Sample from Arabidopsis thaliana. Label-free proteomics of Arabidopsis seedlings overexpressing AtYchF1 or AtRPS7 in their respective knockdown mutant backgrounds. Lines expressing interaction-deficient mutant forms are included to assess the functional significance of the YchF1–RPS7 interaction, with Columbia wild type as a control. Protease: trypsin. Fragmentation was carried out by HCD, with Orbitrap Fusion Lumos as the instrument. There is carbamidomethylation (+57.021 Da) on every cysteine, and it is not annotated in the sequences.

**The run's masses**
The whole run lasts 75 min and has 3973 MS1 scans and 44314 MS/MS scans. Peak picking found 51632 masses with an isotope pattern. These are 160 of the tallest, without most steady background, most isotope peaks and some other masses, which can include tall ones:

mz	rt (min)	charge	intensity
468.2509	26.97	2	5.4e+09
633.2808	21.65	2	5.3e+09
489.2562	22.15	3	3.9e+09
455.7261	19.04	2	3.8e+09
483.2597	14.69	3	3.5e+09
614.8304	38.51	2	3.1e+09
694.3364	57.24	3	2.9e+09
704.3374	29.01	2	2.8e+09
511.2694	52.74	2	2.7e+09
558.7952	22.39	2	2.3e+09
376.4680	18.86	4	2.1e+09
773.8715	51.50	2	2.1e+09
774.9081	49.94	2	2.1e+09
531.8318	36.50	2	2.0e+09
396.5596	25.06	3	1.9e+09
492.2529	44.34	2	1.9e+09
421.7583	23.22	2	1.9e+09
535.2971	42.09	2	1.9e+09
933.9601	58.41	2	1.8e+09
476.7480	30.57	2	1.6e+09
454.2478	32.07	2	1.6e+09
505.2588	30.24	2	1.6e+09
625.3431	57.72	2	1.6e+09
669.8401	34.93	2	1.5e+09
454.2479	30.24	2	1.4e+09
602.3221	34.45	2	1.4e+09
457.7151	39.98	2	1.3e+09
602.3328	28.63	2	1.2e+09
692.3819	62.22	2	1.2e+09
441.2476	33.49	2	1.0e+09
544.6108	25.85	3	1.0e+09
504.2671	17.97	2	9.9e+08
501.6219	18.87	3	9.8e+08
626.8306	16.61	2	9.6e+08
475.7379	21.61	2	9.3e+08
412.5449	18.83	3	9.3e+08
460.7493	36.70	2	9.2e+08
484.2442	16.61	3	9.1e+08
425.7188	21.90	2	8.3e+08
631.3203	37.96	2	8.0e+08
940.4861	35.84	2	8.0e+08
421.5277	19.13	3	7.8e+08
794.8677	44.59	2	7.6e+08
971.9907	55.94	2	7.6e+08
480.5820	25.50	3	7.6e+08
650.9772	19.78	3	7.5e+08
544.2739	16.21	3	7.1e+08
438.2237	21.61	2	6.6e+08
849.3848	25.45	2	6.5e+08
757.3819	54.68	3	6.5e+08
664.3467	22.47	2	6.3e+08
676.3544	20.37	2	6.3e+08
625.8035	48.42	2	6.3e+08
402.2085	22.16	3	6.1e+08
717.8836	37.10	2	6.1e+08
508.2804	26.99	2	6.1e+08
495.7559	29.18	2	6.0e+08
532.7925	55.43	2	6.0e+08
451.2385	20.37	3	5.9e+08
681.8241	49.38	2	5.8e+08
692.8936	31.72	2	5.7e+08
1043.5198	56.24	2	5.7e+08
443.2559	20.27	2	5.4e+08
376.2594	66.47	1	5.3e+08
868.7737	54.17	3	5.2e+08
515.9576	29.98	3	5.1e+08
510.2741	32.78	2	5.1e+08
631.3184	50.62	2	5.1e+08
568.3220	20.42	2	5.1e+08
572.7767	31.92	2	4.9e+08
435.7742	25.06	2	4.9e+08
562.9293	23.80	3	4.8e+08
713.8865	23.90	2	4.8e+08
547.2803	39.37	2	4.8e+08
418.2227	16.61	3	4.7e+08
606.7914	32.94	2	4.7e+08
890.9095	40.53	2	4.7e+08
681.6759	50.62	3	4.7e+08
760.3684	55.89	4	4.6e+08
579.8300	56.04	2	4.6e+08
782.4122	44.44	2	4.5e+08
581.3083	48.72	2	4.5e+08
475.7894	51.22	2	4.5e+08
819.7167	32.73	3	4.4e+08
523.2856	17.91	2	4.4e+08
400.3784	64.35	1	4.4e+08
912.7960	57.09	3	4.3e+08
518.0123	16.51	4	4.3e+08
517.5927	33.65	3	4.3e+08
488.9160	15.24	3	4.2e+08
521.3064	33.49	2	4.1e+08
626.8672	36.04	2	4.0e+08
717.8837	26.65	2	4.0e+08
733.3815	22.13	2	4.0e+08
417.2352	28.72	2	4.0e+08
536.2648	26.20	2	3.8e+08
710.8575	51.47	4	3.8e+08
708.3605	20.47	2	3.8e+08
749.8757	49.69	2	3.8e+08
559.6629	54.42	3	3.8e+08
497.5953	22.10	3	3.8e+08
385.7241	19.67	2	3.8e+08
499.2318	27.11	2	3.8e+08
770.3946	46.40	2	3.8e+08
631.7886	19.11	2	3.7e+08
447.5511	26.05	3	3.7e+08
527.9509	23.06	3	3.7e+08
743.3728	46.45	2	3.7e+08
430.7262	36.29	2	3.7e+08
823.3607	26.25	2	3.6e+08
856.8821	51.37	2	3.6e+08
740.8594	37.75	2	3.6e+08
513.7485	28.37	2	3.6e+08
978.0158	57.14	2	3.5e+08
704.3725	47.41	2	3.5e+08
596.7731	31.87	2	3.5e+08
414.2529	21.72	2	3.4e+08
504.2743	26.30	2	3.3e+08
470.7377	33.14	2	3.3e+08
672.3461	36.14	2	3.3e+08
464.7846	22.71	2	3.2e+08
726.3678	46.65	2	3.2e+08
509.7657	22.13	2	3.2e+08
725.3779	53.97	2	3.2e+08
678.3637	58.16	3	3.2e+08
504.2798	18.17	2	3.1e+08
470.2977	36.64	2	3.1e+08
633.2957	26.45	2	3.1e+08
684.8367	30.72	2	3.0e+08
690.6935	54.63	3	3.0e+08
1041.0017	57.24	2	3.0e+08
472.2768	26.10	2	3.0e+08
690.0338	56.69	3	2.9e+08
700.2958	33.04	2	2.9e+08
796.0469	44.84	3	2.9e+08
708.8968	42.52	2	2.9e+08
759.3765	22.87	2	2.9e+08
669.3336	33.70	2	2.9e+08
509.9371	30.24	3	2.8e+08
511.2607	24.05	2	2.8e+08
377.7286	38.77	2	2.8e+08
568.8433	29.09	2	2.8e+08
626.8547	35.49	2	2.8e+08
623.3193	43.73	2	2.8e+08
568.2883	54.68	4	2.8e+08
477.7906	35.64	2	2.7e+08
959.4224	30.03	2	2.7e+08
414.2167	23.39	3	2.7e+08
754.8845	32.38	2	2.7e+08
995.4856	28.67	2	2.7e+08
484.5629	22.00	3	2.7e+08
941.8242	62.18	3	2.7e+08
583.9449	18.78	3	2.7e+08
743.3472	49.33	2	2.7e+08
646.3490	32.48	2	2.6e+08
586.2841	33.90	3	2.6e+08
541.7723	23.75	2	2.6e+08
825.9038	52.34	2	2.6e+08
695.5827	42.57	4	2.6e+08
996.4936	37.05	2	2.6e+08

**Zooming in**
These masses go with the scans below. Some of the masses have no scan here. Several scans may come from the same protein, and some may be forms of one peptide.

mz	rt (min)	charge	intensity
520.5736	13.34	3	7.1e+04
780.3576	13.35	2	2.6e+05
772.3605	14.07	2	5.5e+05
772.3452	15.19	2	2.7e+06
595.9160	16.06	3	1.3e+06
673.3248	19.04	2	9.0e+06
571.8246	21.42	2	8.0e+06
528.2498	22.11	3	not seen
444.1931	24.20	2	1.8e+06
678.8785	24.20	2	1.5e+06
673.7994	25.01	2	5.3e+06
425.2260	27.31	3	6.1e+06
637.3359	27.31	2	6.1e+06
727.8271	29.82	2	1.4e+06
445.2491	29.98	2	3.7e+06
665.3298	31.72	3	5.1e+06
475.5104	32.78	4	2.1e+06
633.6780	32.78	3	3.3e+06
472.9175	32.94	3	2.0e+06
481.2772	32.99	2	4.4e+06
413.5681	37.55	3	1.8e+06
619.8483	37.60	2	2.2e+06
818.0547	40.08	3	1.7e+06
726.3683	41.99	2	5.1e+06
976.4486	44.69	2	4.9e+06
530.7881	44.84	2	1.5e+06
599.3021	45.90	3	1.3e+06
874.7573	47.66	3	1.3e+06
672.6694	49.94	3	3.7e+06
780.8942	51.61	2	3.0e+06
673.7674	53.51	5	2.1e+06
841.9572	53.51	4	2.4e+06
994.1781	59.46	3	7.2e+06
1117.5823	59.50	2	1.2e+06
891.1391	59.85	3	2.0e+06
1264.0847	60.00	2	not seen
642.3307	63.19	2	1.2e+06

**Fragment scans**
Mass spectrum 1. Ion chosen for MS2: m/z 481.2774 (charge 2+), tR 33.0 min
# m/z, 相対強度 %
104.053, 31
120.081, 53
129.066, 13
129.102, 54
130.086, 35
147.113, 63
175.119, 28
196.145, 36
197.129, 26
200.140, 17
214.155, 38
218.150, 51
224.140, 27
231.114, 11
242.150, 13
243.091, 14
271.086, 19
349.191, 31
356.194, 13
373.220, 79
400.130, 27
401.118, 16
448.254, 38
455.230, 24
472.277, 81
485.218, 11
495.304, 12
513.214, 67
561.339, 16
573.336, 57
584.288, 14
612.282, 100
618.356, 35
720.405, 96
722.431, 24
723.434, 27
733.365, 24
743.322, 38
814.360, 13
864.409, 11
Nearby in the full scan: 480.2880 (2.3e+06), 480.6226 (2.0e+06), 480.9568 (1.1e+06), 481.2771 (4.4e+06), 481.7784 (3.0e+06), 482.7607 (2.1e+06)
Best candidate: QLFVVARE, probability 0.65
Explained peaks: 573.336 [y5+]; 720.405 [y6+]; 242.150 [b2+]; 224.140 [b2-H2O+]; 214.155 [a2+]; 472.277 [parent-H2O++]; 120.081 [imm. F]

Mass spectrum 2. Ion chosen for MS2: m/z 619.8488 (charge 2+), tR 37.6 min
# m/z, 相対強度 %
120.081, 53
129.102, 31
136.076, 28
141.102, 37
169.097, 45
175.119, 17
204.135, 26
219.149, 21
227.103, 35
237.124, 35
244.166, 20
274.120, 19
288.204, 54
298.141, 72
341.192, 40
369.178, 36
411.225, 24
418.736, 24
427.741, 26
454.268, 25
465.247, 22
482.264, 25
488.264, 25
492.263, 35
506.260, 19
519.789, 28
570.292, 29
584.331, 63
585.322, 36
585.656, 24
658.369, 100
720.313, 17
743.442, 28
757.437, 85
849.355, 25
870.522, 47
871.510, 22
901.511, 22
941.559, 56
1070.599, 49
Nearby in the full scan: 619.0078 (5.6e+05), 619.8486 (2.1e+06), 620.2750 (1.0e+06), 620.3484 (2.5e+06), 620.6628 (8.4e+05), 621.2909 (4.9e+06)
Best candidate: APEALVGLFHGK, probability 0.99
Explained peaks: 204.135 [y2+]; 341.192 [y3+]; 488.264 [y4+]; 658.369 [y6+]; 757.437 [y7+]; 870.522 [y8+]; 941.559 [y9+]; 1070.599 [y10+]; 584.331 [y11++]; 169.097 [b2+]; 298.141 [b3+]; 369.178 [b4+]; 482.264 [b5+]; 129.102 [y1-H2O+]; 141.102 [a2+]; 454.268 [a5+]; 227.103 [internal PE]; 411.225 [internal PEAL]; 120.081 [imm. F]

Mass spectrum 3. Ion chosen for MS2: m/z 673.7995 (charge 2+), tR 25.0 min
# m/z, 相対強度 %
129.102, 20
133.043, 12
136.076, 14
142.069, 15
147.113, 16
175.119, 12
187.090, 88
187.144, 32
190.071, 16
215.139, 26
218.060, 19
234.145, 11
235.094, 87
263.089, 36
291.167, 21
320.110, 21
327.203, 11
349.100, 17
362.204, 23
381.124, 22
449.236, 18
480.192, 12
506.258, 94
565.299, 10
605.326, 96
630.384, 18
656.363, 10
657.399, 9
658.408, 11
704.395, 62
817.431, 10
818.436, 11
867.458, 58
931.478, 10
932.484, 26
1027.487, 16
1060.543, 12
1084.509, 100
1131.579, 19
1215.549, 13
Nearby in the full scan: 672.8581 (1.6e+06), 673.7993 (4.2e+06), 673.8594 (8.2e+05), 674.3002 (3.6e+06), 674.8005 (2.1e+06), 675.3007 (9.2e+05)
Best candidate: MMGCYVVGSAGSK, probability 0.99
Explained peaks: 147.113 [y1+]; 234.145 [y2+]; 291.167 [y3+]; 362.204 [y4+]; 449.236 [y5+]; 506.258 [y6+]; 605.326 [y7+]; 704.395 [y8+]; 867.458 [y9+]; 1027.487 [y10+]; 1084.509 [y11+]; 1215.549 [y12+]; 263.089 [b2+]; 320.110 [b3+]; 129.102 [y1-H2O+]; 235.094 [a2+]; 218.060 [internal GC]; 349.100 [internal MGC]; 381.124 [internal GCY]; 480.192 [internal GCYV]; 133.043 [imm. C(cam)]; 136.076 [imm. Y]

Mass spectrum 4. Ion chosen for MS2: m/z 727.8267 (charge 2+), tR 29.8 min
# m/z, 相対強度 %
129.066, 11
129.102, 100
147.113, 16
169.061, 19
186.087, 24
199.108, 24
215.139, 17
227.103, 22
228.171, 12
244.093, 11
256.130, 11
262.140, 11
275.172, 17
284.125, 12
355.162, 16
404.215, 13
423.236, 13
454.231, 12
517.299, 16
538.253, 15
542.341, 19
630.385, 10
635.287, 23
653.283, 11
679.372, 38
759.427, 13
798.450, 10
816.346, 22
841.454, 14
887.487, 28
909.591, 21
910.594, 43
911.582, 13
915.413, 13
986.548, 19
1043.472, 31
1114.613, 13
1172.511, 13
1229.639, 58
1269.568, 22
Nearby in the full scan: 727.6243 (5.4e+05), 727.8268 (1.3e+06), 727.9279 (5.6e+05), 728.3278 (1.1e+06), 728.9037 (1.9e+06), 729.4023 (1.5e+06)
Best candidate: GQPEGAVYDFEDK, probability 0.99
Explained peaks: 147.113 [y1+]; 262.140 [y2+]; 538.253 [y4+]; 653.283 [y5+]; 816.346 [y6+]; 915.413 [y7+]; 1043.472 [y9+]; 1172.511 [y10+]; 1269.568 [y11+]; 635.287 [y11++]; 186.087 [b2+]; 129.102 [y1-H2O+]; 169.061 [b2-NH3+]; 284.125 [internal PEG]; 355.162 [internal QPE]; 454.231 [internal PEGAV]

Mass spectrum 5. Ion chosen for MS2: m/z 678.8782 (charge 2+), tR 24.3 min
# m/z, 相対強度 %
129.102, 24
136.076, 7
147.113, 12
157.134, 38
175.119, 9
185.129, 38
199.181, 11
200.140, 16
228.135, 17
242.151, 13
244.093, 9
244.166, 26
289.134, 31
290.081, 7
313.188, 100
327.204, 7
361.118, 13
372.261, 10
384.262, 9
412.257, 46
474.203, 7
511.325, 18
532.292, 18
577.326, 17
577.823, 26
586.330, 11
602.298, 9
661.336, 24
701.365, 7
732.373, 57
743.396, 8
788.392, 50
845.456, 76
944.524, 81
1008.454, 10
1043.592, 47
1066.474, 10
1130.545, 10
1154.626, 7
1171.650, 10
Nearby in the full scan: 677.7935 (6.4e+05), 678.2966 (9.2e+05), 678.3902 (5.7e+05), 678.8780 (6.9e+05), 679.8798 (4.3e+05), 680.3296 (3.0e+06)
Best candidate: GLVNNKDLDQLK, probability 0.60
Explained peaks: 147.113 [y1+]; 129.102 [y1-H2O+]
Likely also present: ALQVVLAECKPK/2 at m/z 678.39, with 185.129 [b2+]; 244.166 [y2+]; 313.188 [b3+]; 372.261 [y3+]; 412.257 [b4+]; 511.325 [b5+]; 532.292 [y4+]; 661.336 [y5+]; 732.373 [y6+]; 845.456 [y7+]; 944.524 [y8+]; 1043.592 [y9+]; 1171.650 [y10+]

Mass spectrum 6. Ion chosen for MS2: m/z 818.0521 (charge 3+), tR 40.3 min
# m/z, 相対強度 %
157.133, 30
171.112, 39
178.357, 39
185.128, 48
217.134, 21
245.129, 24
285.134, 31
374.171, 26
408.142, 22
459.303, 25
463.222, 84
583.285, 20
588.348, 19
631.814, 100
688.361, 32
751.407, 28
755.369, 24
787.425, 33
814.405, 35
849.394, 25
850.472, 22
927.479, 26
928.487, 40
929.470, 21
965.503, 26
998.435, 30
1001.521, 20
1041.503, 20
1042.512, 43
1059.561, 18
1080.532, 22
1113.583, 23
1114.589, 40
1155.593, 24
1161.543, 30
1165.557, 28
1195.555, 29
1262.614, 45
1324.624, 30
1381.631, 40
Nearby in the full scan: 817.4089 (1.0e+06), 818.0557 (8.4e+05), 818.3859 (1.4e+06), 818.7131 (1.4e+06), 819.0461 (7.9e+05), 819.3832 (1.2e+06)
Best candidate: VAAQEAANPFEYCDVVTTTTHK, probability 0.90
Explained peaks: 688.361 [y6+]; 787.425 [y7+]; 1001.521 [y9+]; 1161.543 [y10+]; 1324.624 [y11+]; 849.394 [y14++]; 171.112 [b2+]; 755.369 [b8+]

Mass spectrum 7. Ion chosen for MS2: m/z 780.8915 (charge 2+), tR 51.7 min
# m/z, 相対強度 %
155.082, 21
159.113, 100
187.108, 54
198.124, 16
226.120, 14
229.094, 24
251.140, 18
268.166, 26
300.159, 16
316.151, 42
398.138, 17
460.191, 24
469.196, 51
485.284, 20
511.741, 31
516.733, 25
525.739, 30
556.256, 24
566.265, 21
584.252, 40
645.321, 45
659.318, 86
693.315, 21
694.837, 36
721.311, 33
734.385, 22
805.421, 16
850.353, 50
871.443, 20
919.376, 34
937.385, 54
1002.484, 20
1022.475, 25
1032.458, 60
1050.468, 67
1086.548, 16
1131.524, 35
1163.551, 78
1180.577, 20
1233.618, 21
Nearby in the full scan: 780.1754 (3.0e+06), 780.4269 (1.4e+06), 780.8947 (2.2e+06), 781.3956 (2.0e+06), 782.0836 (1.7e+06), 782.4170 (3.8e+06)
Best candidate: [Carbamyl]-NAVFGDSSALAPGGVR, probability 0.35
Explained peaks: 485.284 [y5+]; 1086.548 [y12+]; 1233.618 [y13+]; 229.094 [b2+]

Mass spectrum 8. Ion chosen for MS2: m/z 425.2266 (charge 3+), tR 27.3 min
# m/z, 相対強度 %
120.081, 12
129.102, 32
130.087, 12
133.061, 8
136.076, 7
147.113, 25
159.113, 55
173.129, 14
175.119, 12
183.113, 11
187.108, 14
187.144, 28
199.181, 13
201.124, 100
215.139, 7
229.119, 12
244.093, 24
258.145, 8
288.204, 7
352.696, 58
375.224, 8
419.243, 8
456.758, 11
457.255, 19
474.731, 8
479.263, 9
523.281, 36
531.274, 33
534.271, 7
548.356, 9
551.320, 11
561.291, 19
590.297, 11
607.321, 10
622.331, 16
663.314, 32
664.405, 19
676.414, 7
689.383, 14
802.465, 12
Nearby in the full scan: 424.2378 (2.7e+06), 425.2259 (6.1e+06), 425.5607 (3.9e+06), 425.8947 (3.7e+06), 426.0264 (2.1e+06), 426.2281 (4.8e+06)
Best candidate: DLDQLKADVEK, probability 0.99
Explained peaks: 147.113 [y1+]; 375.224 [y3+]; 561.291 [y5+]; 689.383 [y6+]; 802.465 [y7+]; 523.281 [y9++]; 229.119 [b2+]; 129.102 [y1-H2O+]; 130.087 [y1-NH3+]; 258.145 [y2-H2O+]; 456.758 [y8-H2O++]; 457.255 [y8-NH3++]; 201.124 [a2+]

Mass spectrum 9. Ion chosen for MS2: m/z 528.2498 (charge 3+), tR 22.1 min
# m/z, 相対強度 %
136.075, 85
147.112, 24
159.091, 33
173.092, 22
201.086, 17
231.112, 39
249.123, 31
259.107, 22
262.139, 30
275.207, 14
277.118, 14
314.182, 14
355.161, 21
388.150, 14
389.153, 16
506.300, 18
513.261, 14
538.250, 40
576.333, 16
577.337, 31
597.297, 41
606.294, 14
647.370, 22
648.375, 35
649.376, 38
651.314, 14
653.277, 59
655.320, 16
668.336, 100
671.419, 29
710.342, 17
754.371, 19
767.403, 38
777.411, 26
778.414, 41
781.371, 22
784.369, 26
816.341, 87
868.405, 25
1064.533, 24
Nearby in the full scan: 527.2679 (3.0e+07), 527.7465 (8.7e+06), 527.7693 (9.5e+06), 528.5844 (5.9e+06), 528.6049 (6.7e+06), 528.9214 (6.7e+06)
Against scan 4, this peptide measures about 128.09 Da heavier. Recurring here: scan 4's y1+, y2+, y4+, y5+ and y6+. Shifted by that mass: that scan's b2+ to 314.182 (b3+ here).
Best candidate: KGQPEGAVYDFEDK, probability 0.99
Explained peaks: 147.112 [y1+]; 262.139 [y2+]; 538.250 [y4+]; 653.277 [y5+]; 816.341 [y6+]; 314.182 [b3+]; 597.297 [b6+]; 668.336 [b7+]; 767.403 [b8+]; 651.314 [b7-NH3+]; 249.123 [internal FE-CO]; 259.107 [internal FE-H2O]; 277.118 [internal FE]; 355.161 [internal QPE]; 136.075 [imm. Y]

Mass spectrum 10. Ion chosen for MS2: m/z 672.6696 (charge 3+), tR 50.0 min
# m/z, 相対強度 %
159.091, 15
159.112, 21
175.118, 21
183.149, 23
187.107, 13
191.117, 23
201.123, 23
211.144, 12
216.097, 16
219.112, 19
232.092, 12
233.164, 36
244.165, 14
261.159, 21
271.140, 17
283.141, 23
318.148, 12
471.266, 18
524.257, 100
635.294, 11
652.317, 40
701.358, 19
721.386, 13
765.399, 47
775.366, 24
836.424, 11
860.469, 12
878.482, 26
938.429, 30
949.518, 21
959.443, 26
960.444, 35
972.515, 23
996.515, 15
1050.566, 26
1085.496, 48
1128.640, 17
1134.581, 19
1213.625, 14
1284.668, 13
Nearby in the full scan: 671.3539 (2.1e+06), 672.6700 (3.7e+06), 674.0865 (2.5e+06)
Best candidate: SGSPANFAAYTALLQPHDR, probability 0.99
Explained peaks: 175.118 [y1+]; 524.257 [y4+]; 652.317 [y5+]; 765.399 [y6+]; 878.482 [y7+]; 949.518 [y8+]; 1050.566 [y9+]; 1213.625 [y10+]; 1284.668 [y11+]; 232.092 [b3+]; 635.294 [y5-NH3+]; 318.148 [y5-NH3++]; 860.469 [y7-H2O+]; 283.141 [internal PAN]

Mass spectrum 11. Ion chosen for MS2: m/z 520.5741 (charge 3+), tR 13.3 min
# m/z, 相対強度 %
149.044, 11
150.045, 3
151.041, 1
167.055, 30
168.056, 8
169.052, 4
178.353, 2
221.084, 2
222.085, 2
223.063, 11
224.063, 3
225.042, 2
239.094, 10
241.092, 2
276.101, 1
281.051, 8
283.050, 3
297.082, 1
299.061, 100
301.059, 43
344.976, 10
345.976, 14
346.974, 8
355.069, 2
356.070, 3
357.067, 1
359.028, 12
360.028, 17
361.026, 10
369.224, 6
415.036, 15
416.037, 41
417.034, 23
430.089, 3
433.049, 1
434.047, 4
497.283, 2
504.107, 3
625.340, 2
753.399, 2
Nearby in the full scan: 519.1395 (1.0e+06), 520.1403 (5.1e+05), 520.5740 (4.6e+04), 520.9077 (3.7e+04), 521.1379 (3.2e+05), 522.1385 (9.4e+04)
Best candidate: GAM[Oxidation]M[Oxidation]QQQQQQPPR, probability 0.90
Explained peaks: 369.224 [y3+]; 497.283 [y4+]; 625.340 [y5+]; 753.399 [y6+]; 276.101 [b3+]

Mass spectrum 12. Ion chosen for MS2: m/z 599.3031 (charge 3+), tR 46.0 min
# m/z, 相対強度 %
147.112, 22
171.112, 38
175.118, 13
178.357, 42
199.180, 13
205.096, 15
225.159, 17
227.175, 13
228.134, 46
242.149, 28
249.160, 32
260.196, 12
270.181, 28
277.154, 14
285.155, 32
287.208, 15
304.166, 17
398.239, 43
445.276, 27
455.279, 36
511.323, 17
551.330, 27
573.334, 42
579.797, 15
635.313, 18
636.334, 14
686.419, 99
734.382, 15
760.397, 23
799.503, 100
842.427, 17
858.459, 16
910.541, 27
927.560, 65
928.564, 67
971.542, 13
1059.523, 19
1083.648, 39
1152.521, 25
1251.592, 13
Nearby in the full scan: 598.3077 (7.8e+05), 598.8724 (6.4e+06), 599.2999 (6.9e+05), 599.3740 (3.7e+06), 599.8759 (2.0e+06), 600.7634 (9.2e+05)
Best candidate: IQGFVVSDFYDKYSK, probability 0.90
Explained peaks: 147.112 [y1+]; 1152.521 [y9+]; 1251.592 [y10+]; 242.149 [b2+]
Likely also present: IGVQIIQNALK/2 at m/z 598.87, with 171.112 [b2+]; 260.196 [y2+]; 270.181 [b3+]; 398.239 [b4+]; 445.276 [y4+]; 511.323 [b5+]; 573.334 [y5+]; 686.419 [y6+]; 799.503 [y7+]; 927.560 [y8+]; 1083.648 [y10+]

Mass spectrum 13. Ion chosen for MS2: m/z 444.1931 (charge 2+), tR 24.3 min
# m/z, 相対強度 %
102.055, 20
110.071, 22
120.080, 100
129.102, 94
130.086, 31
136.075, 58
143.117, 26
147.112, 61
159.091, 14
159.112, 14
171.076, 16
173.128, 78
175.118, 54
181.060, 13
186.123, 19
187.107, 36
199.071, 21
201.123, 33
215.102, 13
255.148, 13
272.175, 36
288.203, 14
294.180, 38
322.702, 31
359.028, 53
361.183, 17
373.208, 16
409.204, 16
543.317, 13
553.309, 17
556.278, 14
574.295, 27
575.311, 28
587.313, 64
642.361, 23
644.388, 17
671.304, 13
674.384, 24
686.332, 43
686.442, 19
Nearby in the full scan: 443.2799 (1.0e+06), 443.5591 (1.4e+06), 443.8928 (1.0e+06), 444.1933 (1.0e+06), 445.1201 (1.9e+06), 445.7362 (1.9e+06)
Best candidate: ESDFDFK, probability 0.99
Explained peaks: 147.112 [y1+]; 294.180 [y2+]; 409.204 [y3+]; 556.278 [y4+]; 671.304 [y5+]; 129.102 [y1-H2O+]; 130.086 [y1-NH3+]; 199.071 [b2-H2O+]; 102.055 [a1+]; 120.080 [imm. F]

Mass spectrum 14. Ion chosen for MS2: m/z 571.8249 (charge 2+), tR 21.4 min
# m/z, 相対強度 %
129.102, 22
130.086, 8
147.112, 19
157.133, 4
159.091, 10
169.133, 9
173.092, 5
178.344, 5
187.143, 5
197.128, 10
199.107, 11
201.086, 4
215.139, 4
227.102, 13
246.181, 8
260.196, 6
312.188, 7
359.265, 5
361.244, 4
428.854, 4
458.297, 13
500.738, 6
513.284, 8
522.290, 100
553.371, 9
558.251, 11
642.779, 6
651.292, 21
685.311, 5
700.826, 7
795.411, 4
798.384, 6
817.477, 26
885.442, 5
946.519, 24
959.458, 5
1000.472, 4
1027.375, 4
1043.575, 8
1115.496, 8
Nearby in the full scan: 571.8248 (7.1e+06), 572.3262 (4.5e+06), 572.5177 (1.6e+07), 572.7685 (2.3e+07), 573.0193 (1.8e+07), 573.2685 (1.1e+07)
Best candidate: VPEGTNSVLVK, probability 0.99
Explained peaks: 147.112 [y1+]; 246.181 [y2+]; 359.265 [y3+]; 817.477 [y8+]; 946.519 [y9+]; 1043.575 [y10+]; 522.290 [y10++]; 197.128 [b2+]; 685.311 [b7+]; 129.102 [y1-H2O+]; 130.086 [y1-NH3+]; 513.284 [y10-H2O++]; 169.133 [a2+]; 199.107 [internal PE-CO]; 227.102 [internal PE]

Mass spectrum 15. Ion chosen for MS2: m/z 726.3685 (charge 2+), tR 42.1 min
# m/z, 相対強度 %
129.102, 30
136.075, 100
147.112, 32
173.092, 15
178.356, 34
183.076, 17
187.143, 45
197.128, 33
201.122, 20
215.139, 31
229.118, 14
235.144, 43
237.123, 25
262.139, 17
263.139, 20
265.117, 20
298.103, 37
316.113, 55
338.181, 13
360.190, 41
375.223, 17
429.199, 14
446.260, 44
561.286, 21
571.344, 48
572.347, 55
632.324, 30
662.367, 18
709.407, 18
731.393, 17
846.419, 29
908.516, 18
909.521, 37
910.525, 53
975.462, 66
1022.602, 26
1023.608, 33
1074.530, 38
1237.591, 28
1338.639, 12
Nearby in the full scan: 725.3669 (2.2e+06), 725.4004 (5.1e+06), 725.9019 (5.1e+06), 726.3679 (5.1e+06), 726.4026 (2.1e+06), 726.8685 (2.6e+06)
Best candidate: ITYVEDVADGLEK, probability 0.99
Explained peaks: 147.112 [y1+]; 446.260 [y4+]; 561.286 [y5+]; 632.324 [y6+]; 731.393 [y7+]; 846.419 [y8+]; 975.462 [y9+]; 1074.530 [y10+]; 1237.591 [y11+]; 1338.639 [y12+]; 215.139 [b2+]; 129.102 [y1-H2O+]; 197.128 [b2-H2O+]; 360.190 [b3-H2O+]; 187.143 [a2+]; 201.122 [internal VE-CO]; 229.118 [internal VE]; 235.144 [internal YV-CO]; 237.123 [internal TY-CO]; 263.139 [internal YV]; 265.117 [internal TY]; 136.075 [imm. Y]
Likely also present: EADLISLHPVLDK/2 at m/z 725.40, with 262.139 [y2+]; 316.113 [b3+]; 375.223 [y3+]; 429.199 [b4+]; 571.344 [y5+]; 908.516 [y8+]

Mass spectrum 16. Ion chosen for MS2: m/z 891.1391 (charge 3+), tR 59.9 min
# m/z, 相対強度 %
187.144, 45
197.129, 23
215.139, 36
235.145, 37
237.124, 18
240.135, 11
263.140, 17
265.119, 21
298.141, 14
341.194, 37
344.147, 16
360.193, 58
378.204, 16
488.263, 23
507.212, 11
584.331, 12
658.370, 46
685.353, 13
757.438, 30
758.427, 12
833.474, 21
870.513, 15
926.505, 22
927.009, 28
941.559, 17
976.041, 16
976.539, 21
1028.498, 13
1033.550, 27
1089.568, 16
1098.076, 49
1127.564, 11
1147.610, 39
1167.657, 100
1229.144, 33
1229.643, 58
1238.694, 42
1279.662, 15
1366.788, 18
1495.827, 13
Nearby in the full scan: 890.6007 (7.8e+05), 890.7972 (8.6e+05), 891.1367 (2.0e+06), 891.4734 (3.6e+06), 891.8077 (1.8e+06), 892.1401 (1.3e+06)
Relative to scan 2, this peptide measures about 1432.71 Da heavier. Shared peaks include scan 2's y3+, y4+, y6+, y7+, y9+ and y11++.
Best candidate: ITYVEDVADGLEKAPEALVGLFHGK, probability 0.99
Explained peaks: 341.194 [y3+]; 488.263 [y4+]; 658.370 [y6+]; 757.438 [y7+]; 941.559 [y9+]; 1167.657 [y11+]; 584.331 [y11++]; 1238.694 [y12+]; 1366.788 [y13+]; 1495.827 [y14+]; 833.474 [y16++]; 926.505 [y18++]; 976.041 [y19++]; 1033.550 [y20++]; 1098.076 [y21++]; 1147.610 [y22++]; 1229.144 [y23++]; 1279.662 [y24++]; 215.139 [b2+]; 378.204 [b3+]; 1089.568 [y21-NH3++]; 197.129 [b2-H2O+]; 360.193 [b3-H2O+]; 187.144 [a2+]; 235.145 [internal YV-CO]; 237.124 [internal TY-CO]; 263.140 [internal YV]; 265.119 [internal TY]; 298.141 [internal APE]; 344.147 [internal VED]; 507.212 [internal YVED]; 927.009 [y18++ isotope]; 976.539 [y19++ isotope]; 1229.643 [y23++ isotope]

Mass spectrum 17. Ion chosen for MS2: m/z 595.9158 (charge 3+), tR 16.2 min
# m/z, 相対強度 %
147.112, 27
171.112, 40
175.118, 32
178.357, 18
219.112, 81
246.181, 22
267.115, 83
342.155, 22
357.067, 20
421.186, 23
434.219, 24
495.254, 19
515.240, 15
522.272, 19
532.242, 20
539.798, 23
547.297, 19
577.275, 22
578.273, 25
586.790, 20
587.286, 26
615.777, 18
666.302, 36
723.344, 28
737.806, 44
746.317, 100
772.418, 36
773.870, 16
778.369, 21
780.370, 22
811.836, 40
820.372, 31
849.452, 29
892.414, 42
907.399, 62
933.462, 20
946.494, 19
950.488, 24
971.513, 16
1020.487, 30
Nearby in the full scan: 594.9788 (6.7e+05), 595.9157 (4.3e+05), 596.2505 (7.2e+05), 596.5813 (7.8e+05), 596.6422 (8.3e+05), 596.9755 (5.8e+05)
Best candidate: YMCTSNHNCAIVCR, probability 0.99
Explained peaks: 175.118 [y1+]; 434.219 [y3+]; 547.297 [y4+]; 778.369 [y6+]; 892.414 [y7+]; 515.240 [y8++]; 615.777 [y10++]; 666.302 [y11++]; 746.317 [y12++]; 811.836 [y13++]; 737.806 [y12-NH3++]; 267.115 [a2+]

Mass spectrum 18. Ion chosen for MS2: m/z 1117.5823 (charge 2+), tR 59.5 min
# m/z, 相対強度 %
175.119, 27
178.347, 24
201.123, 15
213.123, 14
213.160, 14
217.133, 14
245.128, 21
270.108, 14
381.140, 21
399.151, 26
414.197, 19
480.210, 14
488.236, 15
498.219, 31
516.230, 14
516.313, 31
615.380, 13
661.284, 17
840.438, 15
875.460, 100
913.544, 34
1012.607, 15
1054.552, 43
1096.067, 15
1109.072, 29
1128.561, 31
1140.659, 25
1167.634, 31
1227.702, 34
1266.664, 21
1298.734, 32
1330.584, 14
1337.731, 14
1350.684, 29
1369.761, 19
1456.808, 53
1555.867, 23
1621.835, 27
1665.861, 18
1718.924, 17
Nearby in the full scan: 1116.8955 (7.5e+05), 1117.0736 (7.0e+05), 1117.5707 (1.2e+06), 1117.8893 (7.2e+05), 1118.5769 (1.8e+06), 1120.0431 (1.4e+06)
Best candidate: EGETVYVSAASGAVGQLVGQLAK, probability 0.90
Explained peaks: 516.313 [y5+]; 615.380 [y6+]; 913.544 [y9+]; 1012.607 [y10+]; 1140.659 [y12+]; 1227.702 [y13+]; 1298.734 [y14+]; 1369.761 [y15+]; 1456.808 [y16+]; 1555.867 [y17+]; 1718.924 [y18+]; 516.230 [b5+]; 201.123 [y2-NH3+]; 399.151 [b4-H2O+]; 498.219 [b5-H2O+]; 661.284 [b6-H2O+]; 488.236 [a5+]; 1109.072 [parent-NH3++]; 213.160 [internal LV]

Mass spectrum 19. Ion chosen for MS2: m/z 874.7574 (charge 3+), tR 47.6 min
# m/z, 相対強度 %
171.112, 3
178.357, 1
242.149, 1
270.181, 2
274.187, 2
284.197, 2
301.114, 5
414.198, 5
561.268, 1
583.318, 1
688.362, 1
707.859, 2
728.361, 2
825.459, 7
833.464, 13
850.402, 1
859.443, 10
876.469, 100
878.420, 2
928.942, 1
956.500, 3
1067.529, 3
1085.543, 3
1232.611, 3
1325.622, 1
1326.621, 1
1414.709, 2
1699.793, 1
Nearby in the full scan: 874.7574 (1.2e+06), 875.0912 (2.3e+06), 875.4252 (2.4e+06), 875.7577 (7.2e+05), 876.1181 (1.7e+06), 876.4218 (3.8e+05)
Best candidate: GLVAAQEAANPFEYCDVVTTTTHK, probability 0.60
Explained peaks: 688.362 [y6+]; 171.112 [b2+]; 270.181 [b3+]

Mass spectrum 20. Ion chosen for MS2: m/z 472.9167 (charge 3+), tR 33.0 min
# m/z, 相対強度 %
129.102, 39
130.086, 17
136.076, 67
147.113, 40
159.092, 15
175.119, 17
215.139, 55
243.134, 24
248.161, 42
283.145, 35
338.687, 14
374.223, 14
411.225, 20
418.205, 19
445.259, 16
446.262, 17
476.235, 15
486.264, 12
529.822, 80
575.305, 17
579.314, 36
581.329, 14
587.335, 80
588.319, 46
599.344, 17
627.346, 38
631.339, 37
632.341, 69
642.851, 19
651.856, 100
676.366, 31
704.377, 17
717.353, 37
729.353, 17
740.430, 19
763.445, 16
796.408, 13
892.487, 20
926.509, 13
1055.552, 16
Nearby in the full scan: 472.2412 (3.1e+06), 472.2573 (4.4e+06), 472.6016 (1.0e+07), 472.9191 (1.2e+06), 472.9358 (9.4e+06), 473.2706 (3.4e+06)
Best candidate: TRDLENLVDDVK, probability 0.90
Explained peaks: 147.113 [y1+]; 476.235 [y4+]; 575.305 [y5+]; 486.264 [b4+]; 729.353 [b6+]; 129.102 [y1-H2O+]; 130.086 [y1-NH3+]
Likely also present: LEDLRIPPAYTK/3 at m/z 472.60, with 243.134 [b2+]; 248.161 [y2+]; 411.225 [y3+]; 579.314 [y5+]; 627.346 [b5+]; 676.366 [y6+]; 740.430 [b6+]

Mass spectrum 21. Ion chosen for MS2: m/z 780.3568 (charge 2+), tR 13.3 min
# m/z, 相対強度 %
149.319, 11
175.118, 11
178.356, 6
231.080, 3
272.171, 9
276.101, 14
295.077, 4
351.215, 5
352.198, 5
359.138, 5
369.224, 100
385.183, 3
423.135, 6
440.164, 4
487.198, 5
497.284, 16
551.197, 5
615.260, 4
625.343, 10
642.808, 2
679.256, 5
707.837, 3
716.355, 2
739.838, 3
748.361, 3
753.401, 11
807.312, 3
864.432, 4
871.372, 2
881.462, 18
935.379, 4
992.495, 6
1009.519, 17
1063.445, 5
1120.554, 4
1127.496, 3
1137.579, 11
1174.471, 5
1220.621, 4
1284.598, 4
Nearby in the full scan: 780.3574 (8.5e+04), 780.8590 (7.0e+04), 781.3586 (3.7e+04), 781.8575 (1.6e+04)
Same neutral mass as scan 11, in a different charge state and at about the same time. Recurring here: scan 11's b3+, y3+, y4+, y5+ and y6+.
Best candidate: GAM[Oxidation]M[Oxidation]QQQQQQPPR, probability 0.99
Explained peaks: 175.118 [y1+]; 272.171 [y2+]; 369.224 [y3+]; 497.284 [y4+]; 625.343 [y5+]; 753.401 [y6+]; 881.462 [y7+]; 1009.519 [y8+]; 1137.579 [y9+]; 1284.598 [y10+]; 642.808 [y10++]; 276.101 [b3+]; 423.135 [b4+]; 551.197 [b5+]; 679.256 [b6+]; 807.312 [b7+]; 935.379 [b8+]; 1063.445 [b9+]; 351.215 [y3-H2O+]; 352.198 [y3-NH3+]; 864.432 [y7-NH3+]; 992.495 [y8-NH3+]; 1120.554 [y9-NH3+]; 1220.621 [y10-CH4SO+]; 359.138 [b4-CH4SO+]; 487.198 [b5-CH4SO+]; 615.260 [b6-CH4SO+]; 871.372 [b8-CH4SO+]; 1127.496 [b10-CH4SO+]; 1174.471 [b10-NH3+]; 748.361 [parent-CH4SO++]; 295.077 [internal M[Oxidation]M[Oxidation]]; 385.183 [internal QQQ]

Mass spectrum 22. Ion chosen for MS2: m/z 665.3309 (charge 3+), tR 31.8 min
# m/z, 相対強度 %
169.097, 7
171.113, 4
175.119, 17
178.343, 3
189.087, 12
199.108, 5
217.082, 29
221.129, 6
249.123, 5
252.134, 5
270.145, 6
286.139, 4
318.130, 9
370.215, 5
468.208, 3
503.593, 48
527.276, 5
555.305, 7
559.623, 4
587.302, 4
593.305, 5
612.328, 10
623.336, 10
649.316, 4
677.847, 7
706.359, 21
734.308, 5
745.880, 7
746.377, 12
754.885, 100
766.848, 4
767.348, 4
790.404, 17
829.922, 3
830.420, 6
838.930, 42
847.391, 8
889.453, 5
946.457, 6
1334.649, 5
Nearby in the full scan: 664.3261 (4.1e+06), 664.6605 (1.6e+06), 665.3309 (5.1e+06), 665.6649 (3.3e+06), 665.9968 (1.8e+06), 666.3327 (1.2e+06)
Best candidate: SETPAPGMNGAIEVPRPDR, probability 0.99
Explained peaks: 175.119 [y1+]; 370.215 [y6++]; 555.305 [y10++]; 612.328 [y11++]; 677.847 [y12++]; 706.359 [y13++]; 754.885 [y14++]; 790.404 [y15++]; 838.930 [y16++]; 559.623 [y16+++]; 889.453 [y17++]; 593.305 [y17+++]; 217.082 [b2+]; 318.130 [b3+]; 745.880 [y14-H2O++]; 746.377 [y14-NH3++]; 829.922 [y16-H2O++]; 830.420 [y16-NH3++]; 468.208 [b5-H2O+]; 189.087 [a2+]; 169.097 [internal PA]; 199.108 [internal TP]; 252.134 [internal TPA-H2O]; 270.145 [internal TPA]
Likely also present: GIDVVLNDESNR/2 at m/z 665.84, with 171.113 [b2+]; 286.139 [b3+]; 734.308 [y6+]; 847.391 [y7+]; 946.457 [y8+]

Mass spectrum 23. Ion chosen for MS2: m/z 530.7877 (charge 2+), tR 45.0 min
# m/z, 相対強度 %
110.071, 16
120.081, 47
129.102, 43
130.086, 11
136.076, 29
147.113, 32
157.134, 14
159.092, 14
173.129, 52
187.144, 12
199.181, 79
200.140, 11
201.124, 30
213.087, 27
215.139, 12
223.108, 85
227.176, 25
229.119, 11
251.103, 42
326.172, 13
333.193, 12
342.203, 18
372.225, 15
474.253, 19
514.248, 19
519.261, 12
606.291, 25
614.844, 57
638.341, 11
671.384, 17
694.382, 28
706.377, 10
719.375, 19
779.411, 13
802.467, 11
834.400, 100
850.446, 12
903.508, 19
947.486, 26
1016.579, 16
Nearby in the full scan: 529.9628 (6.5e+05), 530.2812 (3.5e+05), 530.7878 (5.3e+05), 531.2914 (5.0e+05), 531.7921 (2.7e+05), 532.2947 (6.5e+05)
Best candidate: LLDISGWEK, probability 0.98
Explained peaks: 147.113 [y1+]; 519.261 [y4+]; 606.291 [y5+]; 719.375 [y6+]; 834.400 [y7+]; 947.486 [y8+]; 227.176 [b2+]; 342.203 [b3+]; 129.102 [y1-H2O+]; 130.086 [y1-NH3+]; 199.181 [a2+]; 159.092 [imm. W]

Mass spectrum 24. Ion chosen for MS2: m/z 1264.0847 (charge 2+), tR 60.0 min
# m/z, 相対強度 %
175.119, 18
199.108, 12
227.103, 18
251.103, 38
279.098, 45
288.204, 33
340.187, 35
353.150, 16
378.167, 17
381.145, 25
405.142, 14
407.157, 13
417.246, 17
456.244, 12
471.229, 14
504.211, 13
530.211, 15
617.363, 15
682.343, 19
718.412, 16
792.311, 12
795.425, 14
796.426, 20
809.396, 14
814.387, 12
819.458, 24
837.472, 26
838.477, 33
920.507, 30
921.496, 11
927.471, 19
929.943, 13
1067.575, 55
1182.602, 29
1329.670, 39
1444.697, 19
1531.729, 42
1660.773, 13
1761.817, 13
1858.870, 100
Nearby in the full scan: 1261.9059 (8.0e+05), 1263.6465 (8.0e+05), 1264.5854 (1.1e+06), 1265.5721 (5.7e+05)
Best candidate: DYVSGFPTESDFDFTTTTVELR, probability 0.99
Explained peaks: 175.119 [y1+]; 288.204 [y2+]; 417.246 [y3+]; 617.363 [y5+]; 718.412 [y6+]; 819.458 [y7+]; 920.507 [y8+]; 1067.575 [y9+]; 1182.602 [y10+]; 1329.670 [y11+]; 1444.697 [y12+]; 1531.729 [y13+]; 1660.773 [y14+]; 1761.817 [y15+]; 1858.870 [y16+]; 929.943 [y16++]; 279.098 [b2+]; 378.167 [b3+]; 504.211 [b5-H2O+]; 251.103 [a2+]; 199.108 [internal PT]; 530.211 [internal PTESD]

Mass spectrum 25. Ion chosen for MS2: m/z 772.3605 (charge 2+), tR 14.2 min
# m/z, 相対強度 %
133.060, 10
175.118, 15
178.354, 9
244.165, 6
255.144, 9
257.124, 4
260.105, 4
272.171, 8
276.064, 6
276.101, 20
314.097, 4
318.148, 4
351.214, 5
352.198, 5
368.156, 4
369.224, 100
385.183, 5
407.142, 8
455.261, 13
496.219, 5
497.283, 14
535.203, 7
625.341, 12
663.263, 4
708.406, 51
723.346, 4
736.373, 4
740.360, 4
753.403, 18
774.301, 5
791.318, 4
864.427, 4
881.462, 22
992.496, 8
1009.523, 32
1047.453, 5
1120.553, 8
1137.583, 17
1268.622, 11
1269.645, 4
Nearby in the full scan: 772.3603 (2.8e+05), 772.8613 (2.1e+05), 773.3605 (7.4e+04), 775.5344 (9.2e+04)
Relative to scan 21, the neutral mass is about 15.99 Da lighter. The peaks in common include scan 21's y2+, y3+, y4+, y5+, y6+, y7+, y8+ and y9+. Moved by the same mass: that scan's b4+ to 407.142, b5+ to 535.203, b6+ to 663.263, b7+ to 791.318, b9+ to 1047.453.
Best candidate: GAM[Oxidation]MQQQQQQPPR, probability 0.95
Explained peaks: 175.118 [y1+]; 272.171 [y2+]; 369.224 [y3+]; 497.283 [y4+]; 625.341 [y5+]; 753.403 [y6+]; 881.462 [y7+]; 1009.523 [y8+]; 1137.583 [y9+]; 1268.622 [y10+]; 276.101 [b3+]; 407.142 [b4+]; 535.203 [b5+]; 663.263 [b6+]; 791.318 [b7+]; 1047.453 [b9+]; 255.144 [y2-NH3+]; 351.214 [y3-H2O+]; 352.198 [y3-NH3+]; 736.373 [y6-NH3+]; 864.427 [y7-NH3+]; 992.496 [y8-NH3+]; 1120.553 [y9-NH3+]; 774.301 [b7-NH3+]; 740.360 [parent-CH4SO++]; 257.124 [internal QQ]; 260.105 [internal MQ]; 385.183 [internal QQQ]

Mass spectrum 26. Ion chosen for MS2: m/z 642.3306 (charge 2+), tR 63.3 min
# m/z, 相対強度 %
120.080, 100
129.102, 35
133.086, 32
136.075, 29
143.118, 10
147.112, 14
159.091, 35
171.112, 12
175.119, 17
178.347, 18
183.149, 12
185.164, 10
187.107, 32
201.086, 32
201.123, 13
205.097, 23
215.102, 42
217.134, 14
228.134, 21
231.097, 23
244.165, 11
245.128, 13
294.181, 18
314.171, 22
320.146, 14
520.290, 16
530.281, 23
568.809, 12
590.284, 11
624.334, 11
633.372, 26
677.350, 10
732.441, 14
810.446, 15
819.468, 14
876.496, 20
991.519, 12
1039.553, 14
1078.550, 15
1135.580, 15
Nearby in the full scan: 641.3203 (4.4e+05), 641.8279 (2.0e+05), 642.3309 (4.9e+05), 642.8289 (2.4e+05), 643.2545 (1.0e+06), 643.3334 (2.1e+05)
Best candidate: no peptide assigned

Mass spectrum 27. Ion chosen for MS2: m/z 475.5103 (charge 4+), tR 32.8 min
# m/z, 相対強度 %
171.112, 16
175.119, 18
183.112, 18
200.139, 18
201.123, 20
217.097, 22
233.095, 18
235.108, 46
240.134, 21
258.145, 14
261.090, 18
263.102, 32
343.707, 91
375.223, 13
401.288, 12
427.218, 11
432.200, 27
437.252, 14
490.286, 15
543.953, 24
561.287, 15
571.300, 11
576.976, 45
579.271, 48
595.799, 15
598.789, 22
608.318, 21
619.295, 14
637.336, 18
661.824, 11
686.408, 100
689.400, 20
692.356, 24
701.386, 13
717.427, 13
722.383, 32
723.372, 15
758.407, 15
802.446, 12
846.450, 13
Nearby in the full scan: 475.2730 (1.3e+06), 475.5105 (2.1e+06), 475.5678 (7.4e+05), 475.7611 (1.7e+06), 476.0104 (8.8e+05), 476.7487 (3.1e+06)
Best candidate: GLVNNKDLDQLKADVEK, probability 0.90
Explained peaks: 375.223 [y3+]; 561.287 [y5+]; 637.336 [y11++]; 701.386 [y12++]; 758.407 [y13++]; 543.953 [y14+++]; 576.976 [y15+++]; 171.112 [b2+]; 258.145 [y2-H2O+]; 723.372 [b7-H2O+]

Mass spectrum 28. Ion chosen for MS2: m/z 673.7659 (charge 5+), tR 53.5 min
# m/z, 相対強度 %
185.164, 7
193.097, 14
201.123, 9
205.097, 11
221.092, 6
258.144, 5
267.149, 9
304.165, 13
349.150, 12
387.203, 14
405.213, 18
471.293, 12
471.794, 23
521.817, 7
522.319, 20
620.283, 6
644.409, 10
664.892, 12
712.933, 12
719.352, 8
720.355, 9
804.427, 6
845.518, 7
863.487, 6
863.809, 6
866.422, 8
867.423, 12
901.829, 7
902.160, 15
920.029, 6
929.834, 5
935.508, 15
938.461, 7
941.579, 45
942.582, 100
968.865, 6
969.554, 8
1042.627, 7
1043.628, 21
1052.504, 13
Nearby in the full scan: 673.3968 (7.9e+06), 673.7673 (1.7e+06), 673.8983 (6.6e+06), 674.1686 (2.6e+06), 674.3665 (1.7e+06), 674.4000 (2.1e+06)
Best candidate: GYQIVTNGTENHLVLWDLRPLGLTGNKVEK, probability 0.90
Explained peaks: 712.933 [y13++]; 863.487 [y15++]; 920.029 [y16++]; 969.554 [y17++]; 863.809 [y23+++]; 901.829 [y24+++]; 935.508 [y25+++]; 221.092 [b2+]; 349.150 [b3+]; 258.144 [y2-H2O+]; 193.097 [a2+]; 902.160 [y24+++ isotope]
Likely also present: FGVTPTVTAALLR/2 at m/z 673.40, with 205.097 [b2+]; 304.165 [b3+]; 405.213 [b4+]; 644.409 [y6+]; 941.579 [y9+]; 1042.627 [y10+]

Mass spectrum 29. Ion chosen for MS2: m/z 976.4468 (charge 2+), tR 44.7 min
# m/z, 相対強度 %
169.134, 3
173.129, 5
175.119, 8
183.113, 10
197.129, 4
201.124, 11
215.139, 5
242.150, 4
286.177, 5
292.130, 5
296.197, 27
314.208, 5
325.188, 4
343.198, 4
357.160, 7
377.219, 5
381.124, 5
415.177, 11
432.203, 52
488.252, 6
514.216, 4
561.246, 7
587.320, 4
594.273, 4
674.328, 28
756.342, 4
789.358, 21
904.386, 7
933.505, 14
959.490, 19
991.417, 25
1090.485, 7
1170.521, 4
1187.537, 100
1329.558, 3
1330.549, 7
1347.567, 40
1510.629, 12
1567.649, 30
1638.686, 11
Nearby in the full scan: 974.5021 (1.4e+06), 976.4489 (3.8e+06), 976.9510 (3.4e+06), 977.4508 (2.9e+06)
Best candidate: VTLAGYCPVSDDLEPCR, probability 0.99
Explained peaks: 175.119 [y1+]; 432.203 [y3+]; 561.246 [y4+]; 674.328 [y5+]; 789.358 [y6+]; 904.386 [y7+]; 991.417 [y8+]; 1090.485 [y9+]; 1187.537 [y10+]; 594.273 [y10++]; 1347.567 [y11+]; 1510.629 [y12+]; 1567.649 [y13+]; 1638.686 [y14+]; 201.124 [b2+]; 314.208 [b3+]; 415.177 [y3-NH3+]; 1170.521 [y10-NH3+]; 1329.558 [y11-H2O+]; 1330.549 [y11-NH3+]; 183.113 [b2-H2O+]; 296.197 [b3-H2O+]; 587.320 [b6-H2O+]; 173.129 [a2+]; 169.134 [internal PV-CO]; 197.129 [internal PV]; 215.139 [internal TL]; 242.150 [internal LAG]; 286.177 [internal TLA]; 292.130 [internal AGY]; 343.198 [internal TLAG]; 357.160 [internal CPV]; 381.124 [internal GYC]; 514.216 [internal PVSDD]

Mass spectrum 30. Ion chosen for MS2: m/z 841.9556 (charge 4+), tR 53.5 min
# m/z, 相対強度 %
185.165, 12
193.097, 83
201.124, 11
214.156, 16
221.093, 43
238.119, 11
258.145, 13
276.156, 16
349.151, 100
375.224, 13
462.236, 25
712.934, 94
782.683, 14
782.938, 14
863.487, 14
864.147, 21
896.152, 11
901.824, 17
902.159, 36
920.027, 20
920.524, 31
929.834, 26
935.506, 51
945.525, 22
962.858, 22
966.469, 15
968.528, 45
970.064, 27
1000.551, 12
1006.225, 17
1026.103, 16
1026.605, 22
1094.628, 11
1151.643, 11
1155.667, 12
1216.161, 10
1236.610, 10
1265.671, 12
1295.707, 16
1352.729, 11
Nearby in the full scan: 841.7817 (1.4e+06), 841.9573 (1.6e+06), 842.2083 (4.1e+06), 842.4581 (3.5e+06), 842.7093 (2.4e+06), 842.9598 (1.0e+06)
Same neutral mass as scan 28, in a different charge state and at about the same time. Recurring here: scan 28's b2+, b3+, y13++, y15++, y16++, y24+++ and y25+++.
Best candidate: GYQIVTNGTENHLVLWDLRPLGLTGNKVEK, probability 0.99
Explained peaks: 276.156 [y2+]; 375.224 [y3+]; 1155.667 [y11+]; 712.934 [y13++]; 863.487 [y15++]; 920.027 [y16++]; 1026.103 [y18++]; 1094.628 [y19++]; 1151.643 [y20++]; 901.824 [y24+++]; 935.506 [y25+++]; 968.528 [y26+++]; 1006.225 [y27+++]; 221.093 [b2+]; 349.151 [b3+]; 462.236 [b4+]; 1295.707 [b23++]; 258.145 [y2-H2O+]; 193.097 [a2+]; 201.124 [internal VT]; 902.159 [y24+++ isotope]; 920.524 [y16++ isotope]; 1026.605 [y18++ isotope]

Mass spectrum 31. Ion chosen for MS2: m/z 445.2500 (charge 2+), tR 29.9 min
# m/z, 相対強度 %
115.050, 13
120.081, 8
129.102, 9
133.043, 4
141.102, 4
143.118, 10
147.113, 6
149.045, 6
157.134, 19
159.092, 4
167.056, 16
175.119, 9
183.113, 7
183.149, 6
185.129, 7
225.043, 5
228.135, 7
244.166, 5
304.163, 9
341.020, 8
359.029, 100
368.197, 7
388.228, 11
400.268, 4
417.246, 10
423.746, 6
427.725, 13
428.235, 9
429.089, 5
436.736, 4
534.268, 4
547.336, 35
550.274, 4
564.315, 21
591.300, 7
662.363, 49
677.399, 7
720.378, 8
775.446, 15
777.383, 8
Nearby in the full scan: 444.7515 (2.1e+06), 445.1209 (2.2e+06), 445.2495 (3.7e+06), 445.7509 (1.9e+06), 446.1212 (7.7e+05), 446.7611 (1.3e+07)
Best candidate: [Carbamyl]-ALDFRPK, probability 0.75
Explained peaks: 147.113 [y1+]; 244.166 [y2+]; 400.268 [y3+]; 547.336 [y4+]; 662.363 [y5+]; 775.446 [y6+]; 388.228 [y6++]; 115.050 [b1+]; 228.135 [b2+]; 129.102 [y1-H2O+]; 436.736 [parent-NH3++]; 120.081 [imm. F]

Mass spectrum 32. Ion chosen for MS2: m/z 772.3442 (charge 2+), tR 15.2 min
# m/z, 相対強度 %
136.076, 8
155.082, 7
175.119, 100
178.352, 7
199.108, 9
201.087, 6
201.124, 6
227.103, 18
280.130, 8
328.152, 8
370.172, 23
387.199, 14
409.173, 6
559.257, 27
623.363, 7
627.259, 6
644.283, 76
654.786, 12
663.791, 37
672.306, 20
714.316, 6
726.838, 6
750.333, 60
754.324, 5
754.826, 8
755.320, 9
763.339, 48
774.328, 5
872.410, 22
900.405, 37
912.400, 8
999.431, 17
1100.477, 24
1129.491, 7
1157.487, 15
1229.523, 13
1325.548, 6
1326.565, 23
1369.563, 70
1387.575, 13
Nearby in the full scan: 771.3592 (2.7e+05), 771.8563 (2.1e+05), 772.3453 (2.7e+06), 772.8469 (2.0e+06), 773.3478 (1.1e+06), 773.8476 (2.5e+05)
Best candidate: [Acetyl]-GTPETSREPCPDR, probability 0.90
Explained peaks: 175.119 [y1+]; 387.199 [y3+]; 644.283 [y5+]; 559.257 [y9++]; 672.306 [y11++]; 201.087 [b2+]; 900.405 [b8+]; 1157.487 [b10+]; 1369.563 [b12+]; 370.172 [y3-NH3+]; 627.259 [y5-NH3+]; 755.320 [y6-H2O+]; 912.400 [y7-NH3+]; 999.431 [y8-NH3+]; 1100.477 [y9-NH3+]; 1229.523 [y10-NH3+]; 1326.565 [y11-NH3+]; 663.791 [y11-NH3++]; 714.316 [y12-NH3++]; 280.130 [b3-H2O+]; 409.173 [b4-H2O+]; 872.410 [a8+]; 1129.491 [a10+]; 763.339 [parent-H2O++]; 199.108 [internal TP]; 227.103 [internal PE]; 328.152 [internal TPE]

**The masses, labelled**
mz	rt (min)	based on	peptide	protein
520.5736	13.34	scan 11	GAM[Oxidation]M[Oxidation]QQQQQQPPR	AT5G14540 protein (B9DHK3)
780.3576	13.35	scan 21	GAM[Oxidation]M[Oxidation]QQQQQQPPR	AT5G14540 protein (B9DHK3)
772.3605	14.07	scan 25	GAM[Oxidation]MQQQQQQPPR	AT5G14540 protein (B9DHK3)
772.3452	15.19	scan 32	[Acetyl]-GTPETSREPCPDR	TIM17-2
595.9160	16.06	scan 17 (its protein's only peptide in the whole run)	YMCTSNHNCAIVCR	PDF2.5 (rests on one peptide)
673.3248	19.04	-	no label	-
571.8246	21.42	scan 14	VPEGTNSVLVK	AER
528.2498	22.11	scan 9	KGQPEGAVYDFEDK	SHM4
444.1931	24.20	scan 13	ESDFDFK	a variant or close relative of AER
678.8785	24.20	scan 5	GLVNNKDLDQLK (uncertain)	SHM4, if the peptide is right
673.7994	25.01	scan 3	MMGCYVVGSAGSK	AER (or a close relative)
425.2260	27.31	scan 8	DLDQLKADVEK	SHM4
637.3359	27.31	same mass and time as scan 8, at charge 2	DLDQLKADVEK	SHM4
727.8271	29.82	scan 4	GQPEGAVYDFEDK	SHM4
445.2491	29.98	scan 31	[Carbamyl]-ALDFRPK (uncertain)	SHM4, if the peptide is right
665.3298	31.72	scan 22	SETPAPGMNGAIEVPRPDR	hypothetical protein (A0A7G2EYR4)
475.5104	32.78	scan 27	GLVNNKDLDQLKADVEK	SHM4
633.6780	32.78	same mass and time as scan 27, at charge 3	GLVNNKDLDQLKADVEK	SHM4
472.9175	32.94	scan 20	TRDLENLVDDVK	AT5G14540 protein (B9DHK3)
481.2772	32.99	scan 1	QLFVVARE (uncertain)	a variant or close relative of AER, if the peptide is right
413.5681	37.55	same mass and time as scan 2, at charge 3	APEALVGLFHGK	AER (or a close relative)
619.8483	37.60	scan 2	APEALVGLFHGK	AER (or a close relative)
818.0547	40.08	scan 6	VAAQEAANPFEYCDVVTTTTHK	SHM4
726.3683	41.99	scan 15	ITYVEDVADGLEK	AER (or a close relative)
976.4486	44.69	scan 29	VTLAGYCPVSDDLEPCR	hypothetical protein (A0A7G2EYR4)
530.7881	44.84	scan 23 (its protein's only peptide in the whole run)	LLDISGWEK	hypothetical protein (A0A178UTR4) (rests on one peptide)
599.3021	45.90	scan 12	IQGFVVSDFYDKYSK	AER
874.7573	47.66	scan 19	GLVAAQEAANPFEYCDVVTTTTHK (uncertain)	SHM4, if the peptide is right
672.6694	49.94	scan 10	SGSPANFAAYTALLQPHDR	SHM4 (or a close relative)
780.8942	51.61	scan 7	[Carbamyl]-NAVFGDSSALAPGGVR (only a guess)	SHM4, if the peptide is right
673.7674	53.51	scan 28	GYQIVTNGTENHLVLWDLRPLGLTGNKVEK	SHM4
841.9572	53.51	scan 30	GYQIVTNGTENHLVLWDLRPLGLTGNKVEK	SHM4
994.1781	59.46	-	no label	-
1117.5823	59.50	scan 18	EGETVYVSAASGAVGQLVGQLAK	AER
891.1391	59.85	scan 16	ITYVEDVADGLEKAPEALVGLFHGK	AER (or a close relative)
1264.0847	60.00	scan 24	DYVSGFPTESDFDFTTTTVELR	AER
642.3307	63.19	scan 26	no label	-

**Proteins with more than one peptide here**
- Scans 2, 3, 12, 13, 14, 15, 16, 18 and 24: 9 peptides of NADPH-dependent oxidoreductase 2-alkenal reductase (AER, Q39172) or of its close relatives. Scan 1 may belong here too.
- Scans 4, 6, 8, 9, 10, 27, 28 and 30: 7 peptides of Serine hydroxymethyltransferase 4 (SHM4, O23254). These scans cover residues 105-123, 223-244, 265-278, 333-362 and 436-452 of its 471 residues. 1 of the peptides could also come from a close relative. Scans 5, 7, 19 and 31 may belong here too.
- Scans 11, 20, 21 and 25: 2 peptides of AT5G14540 protein (At5g14540, B9DHK3). These scans cover residues 159-170 and 529-541 of its 547 residues.
- Scans 22 and 29: 2 peptides of hypothetical protein (AT9943_LOCUS14073, A0A7G2EYR4). These scans cover residues 422-440 and 456-472 of its 490 residues.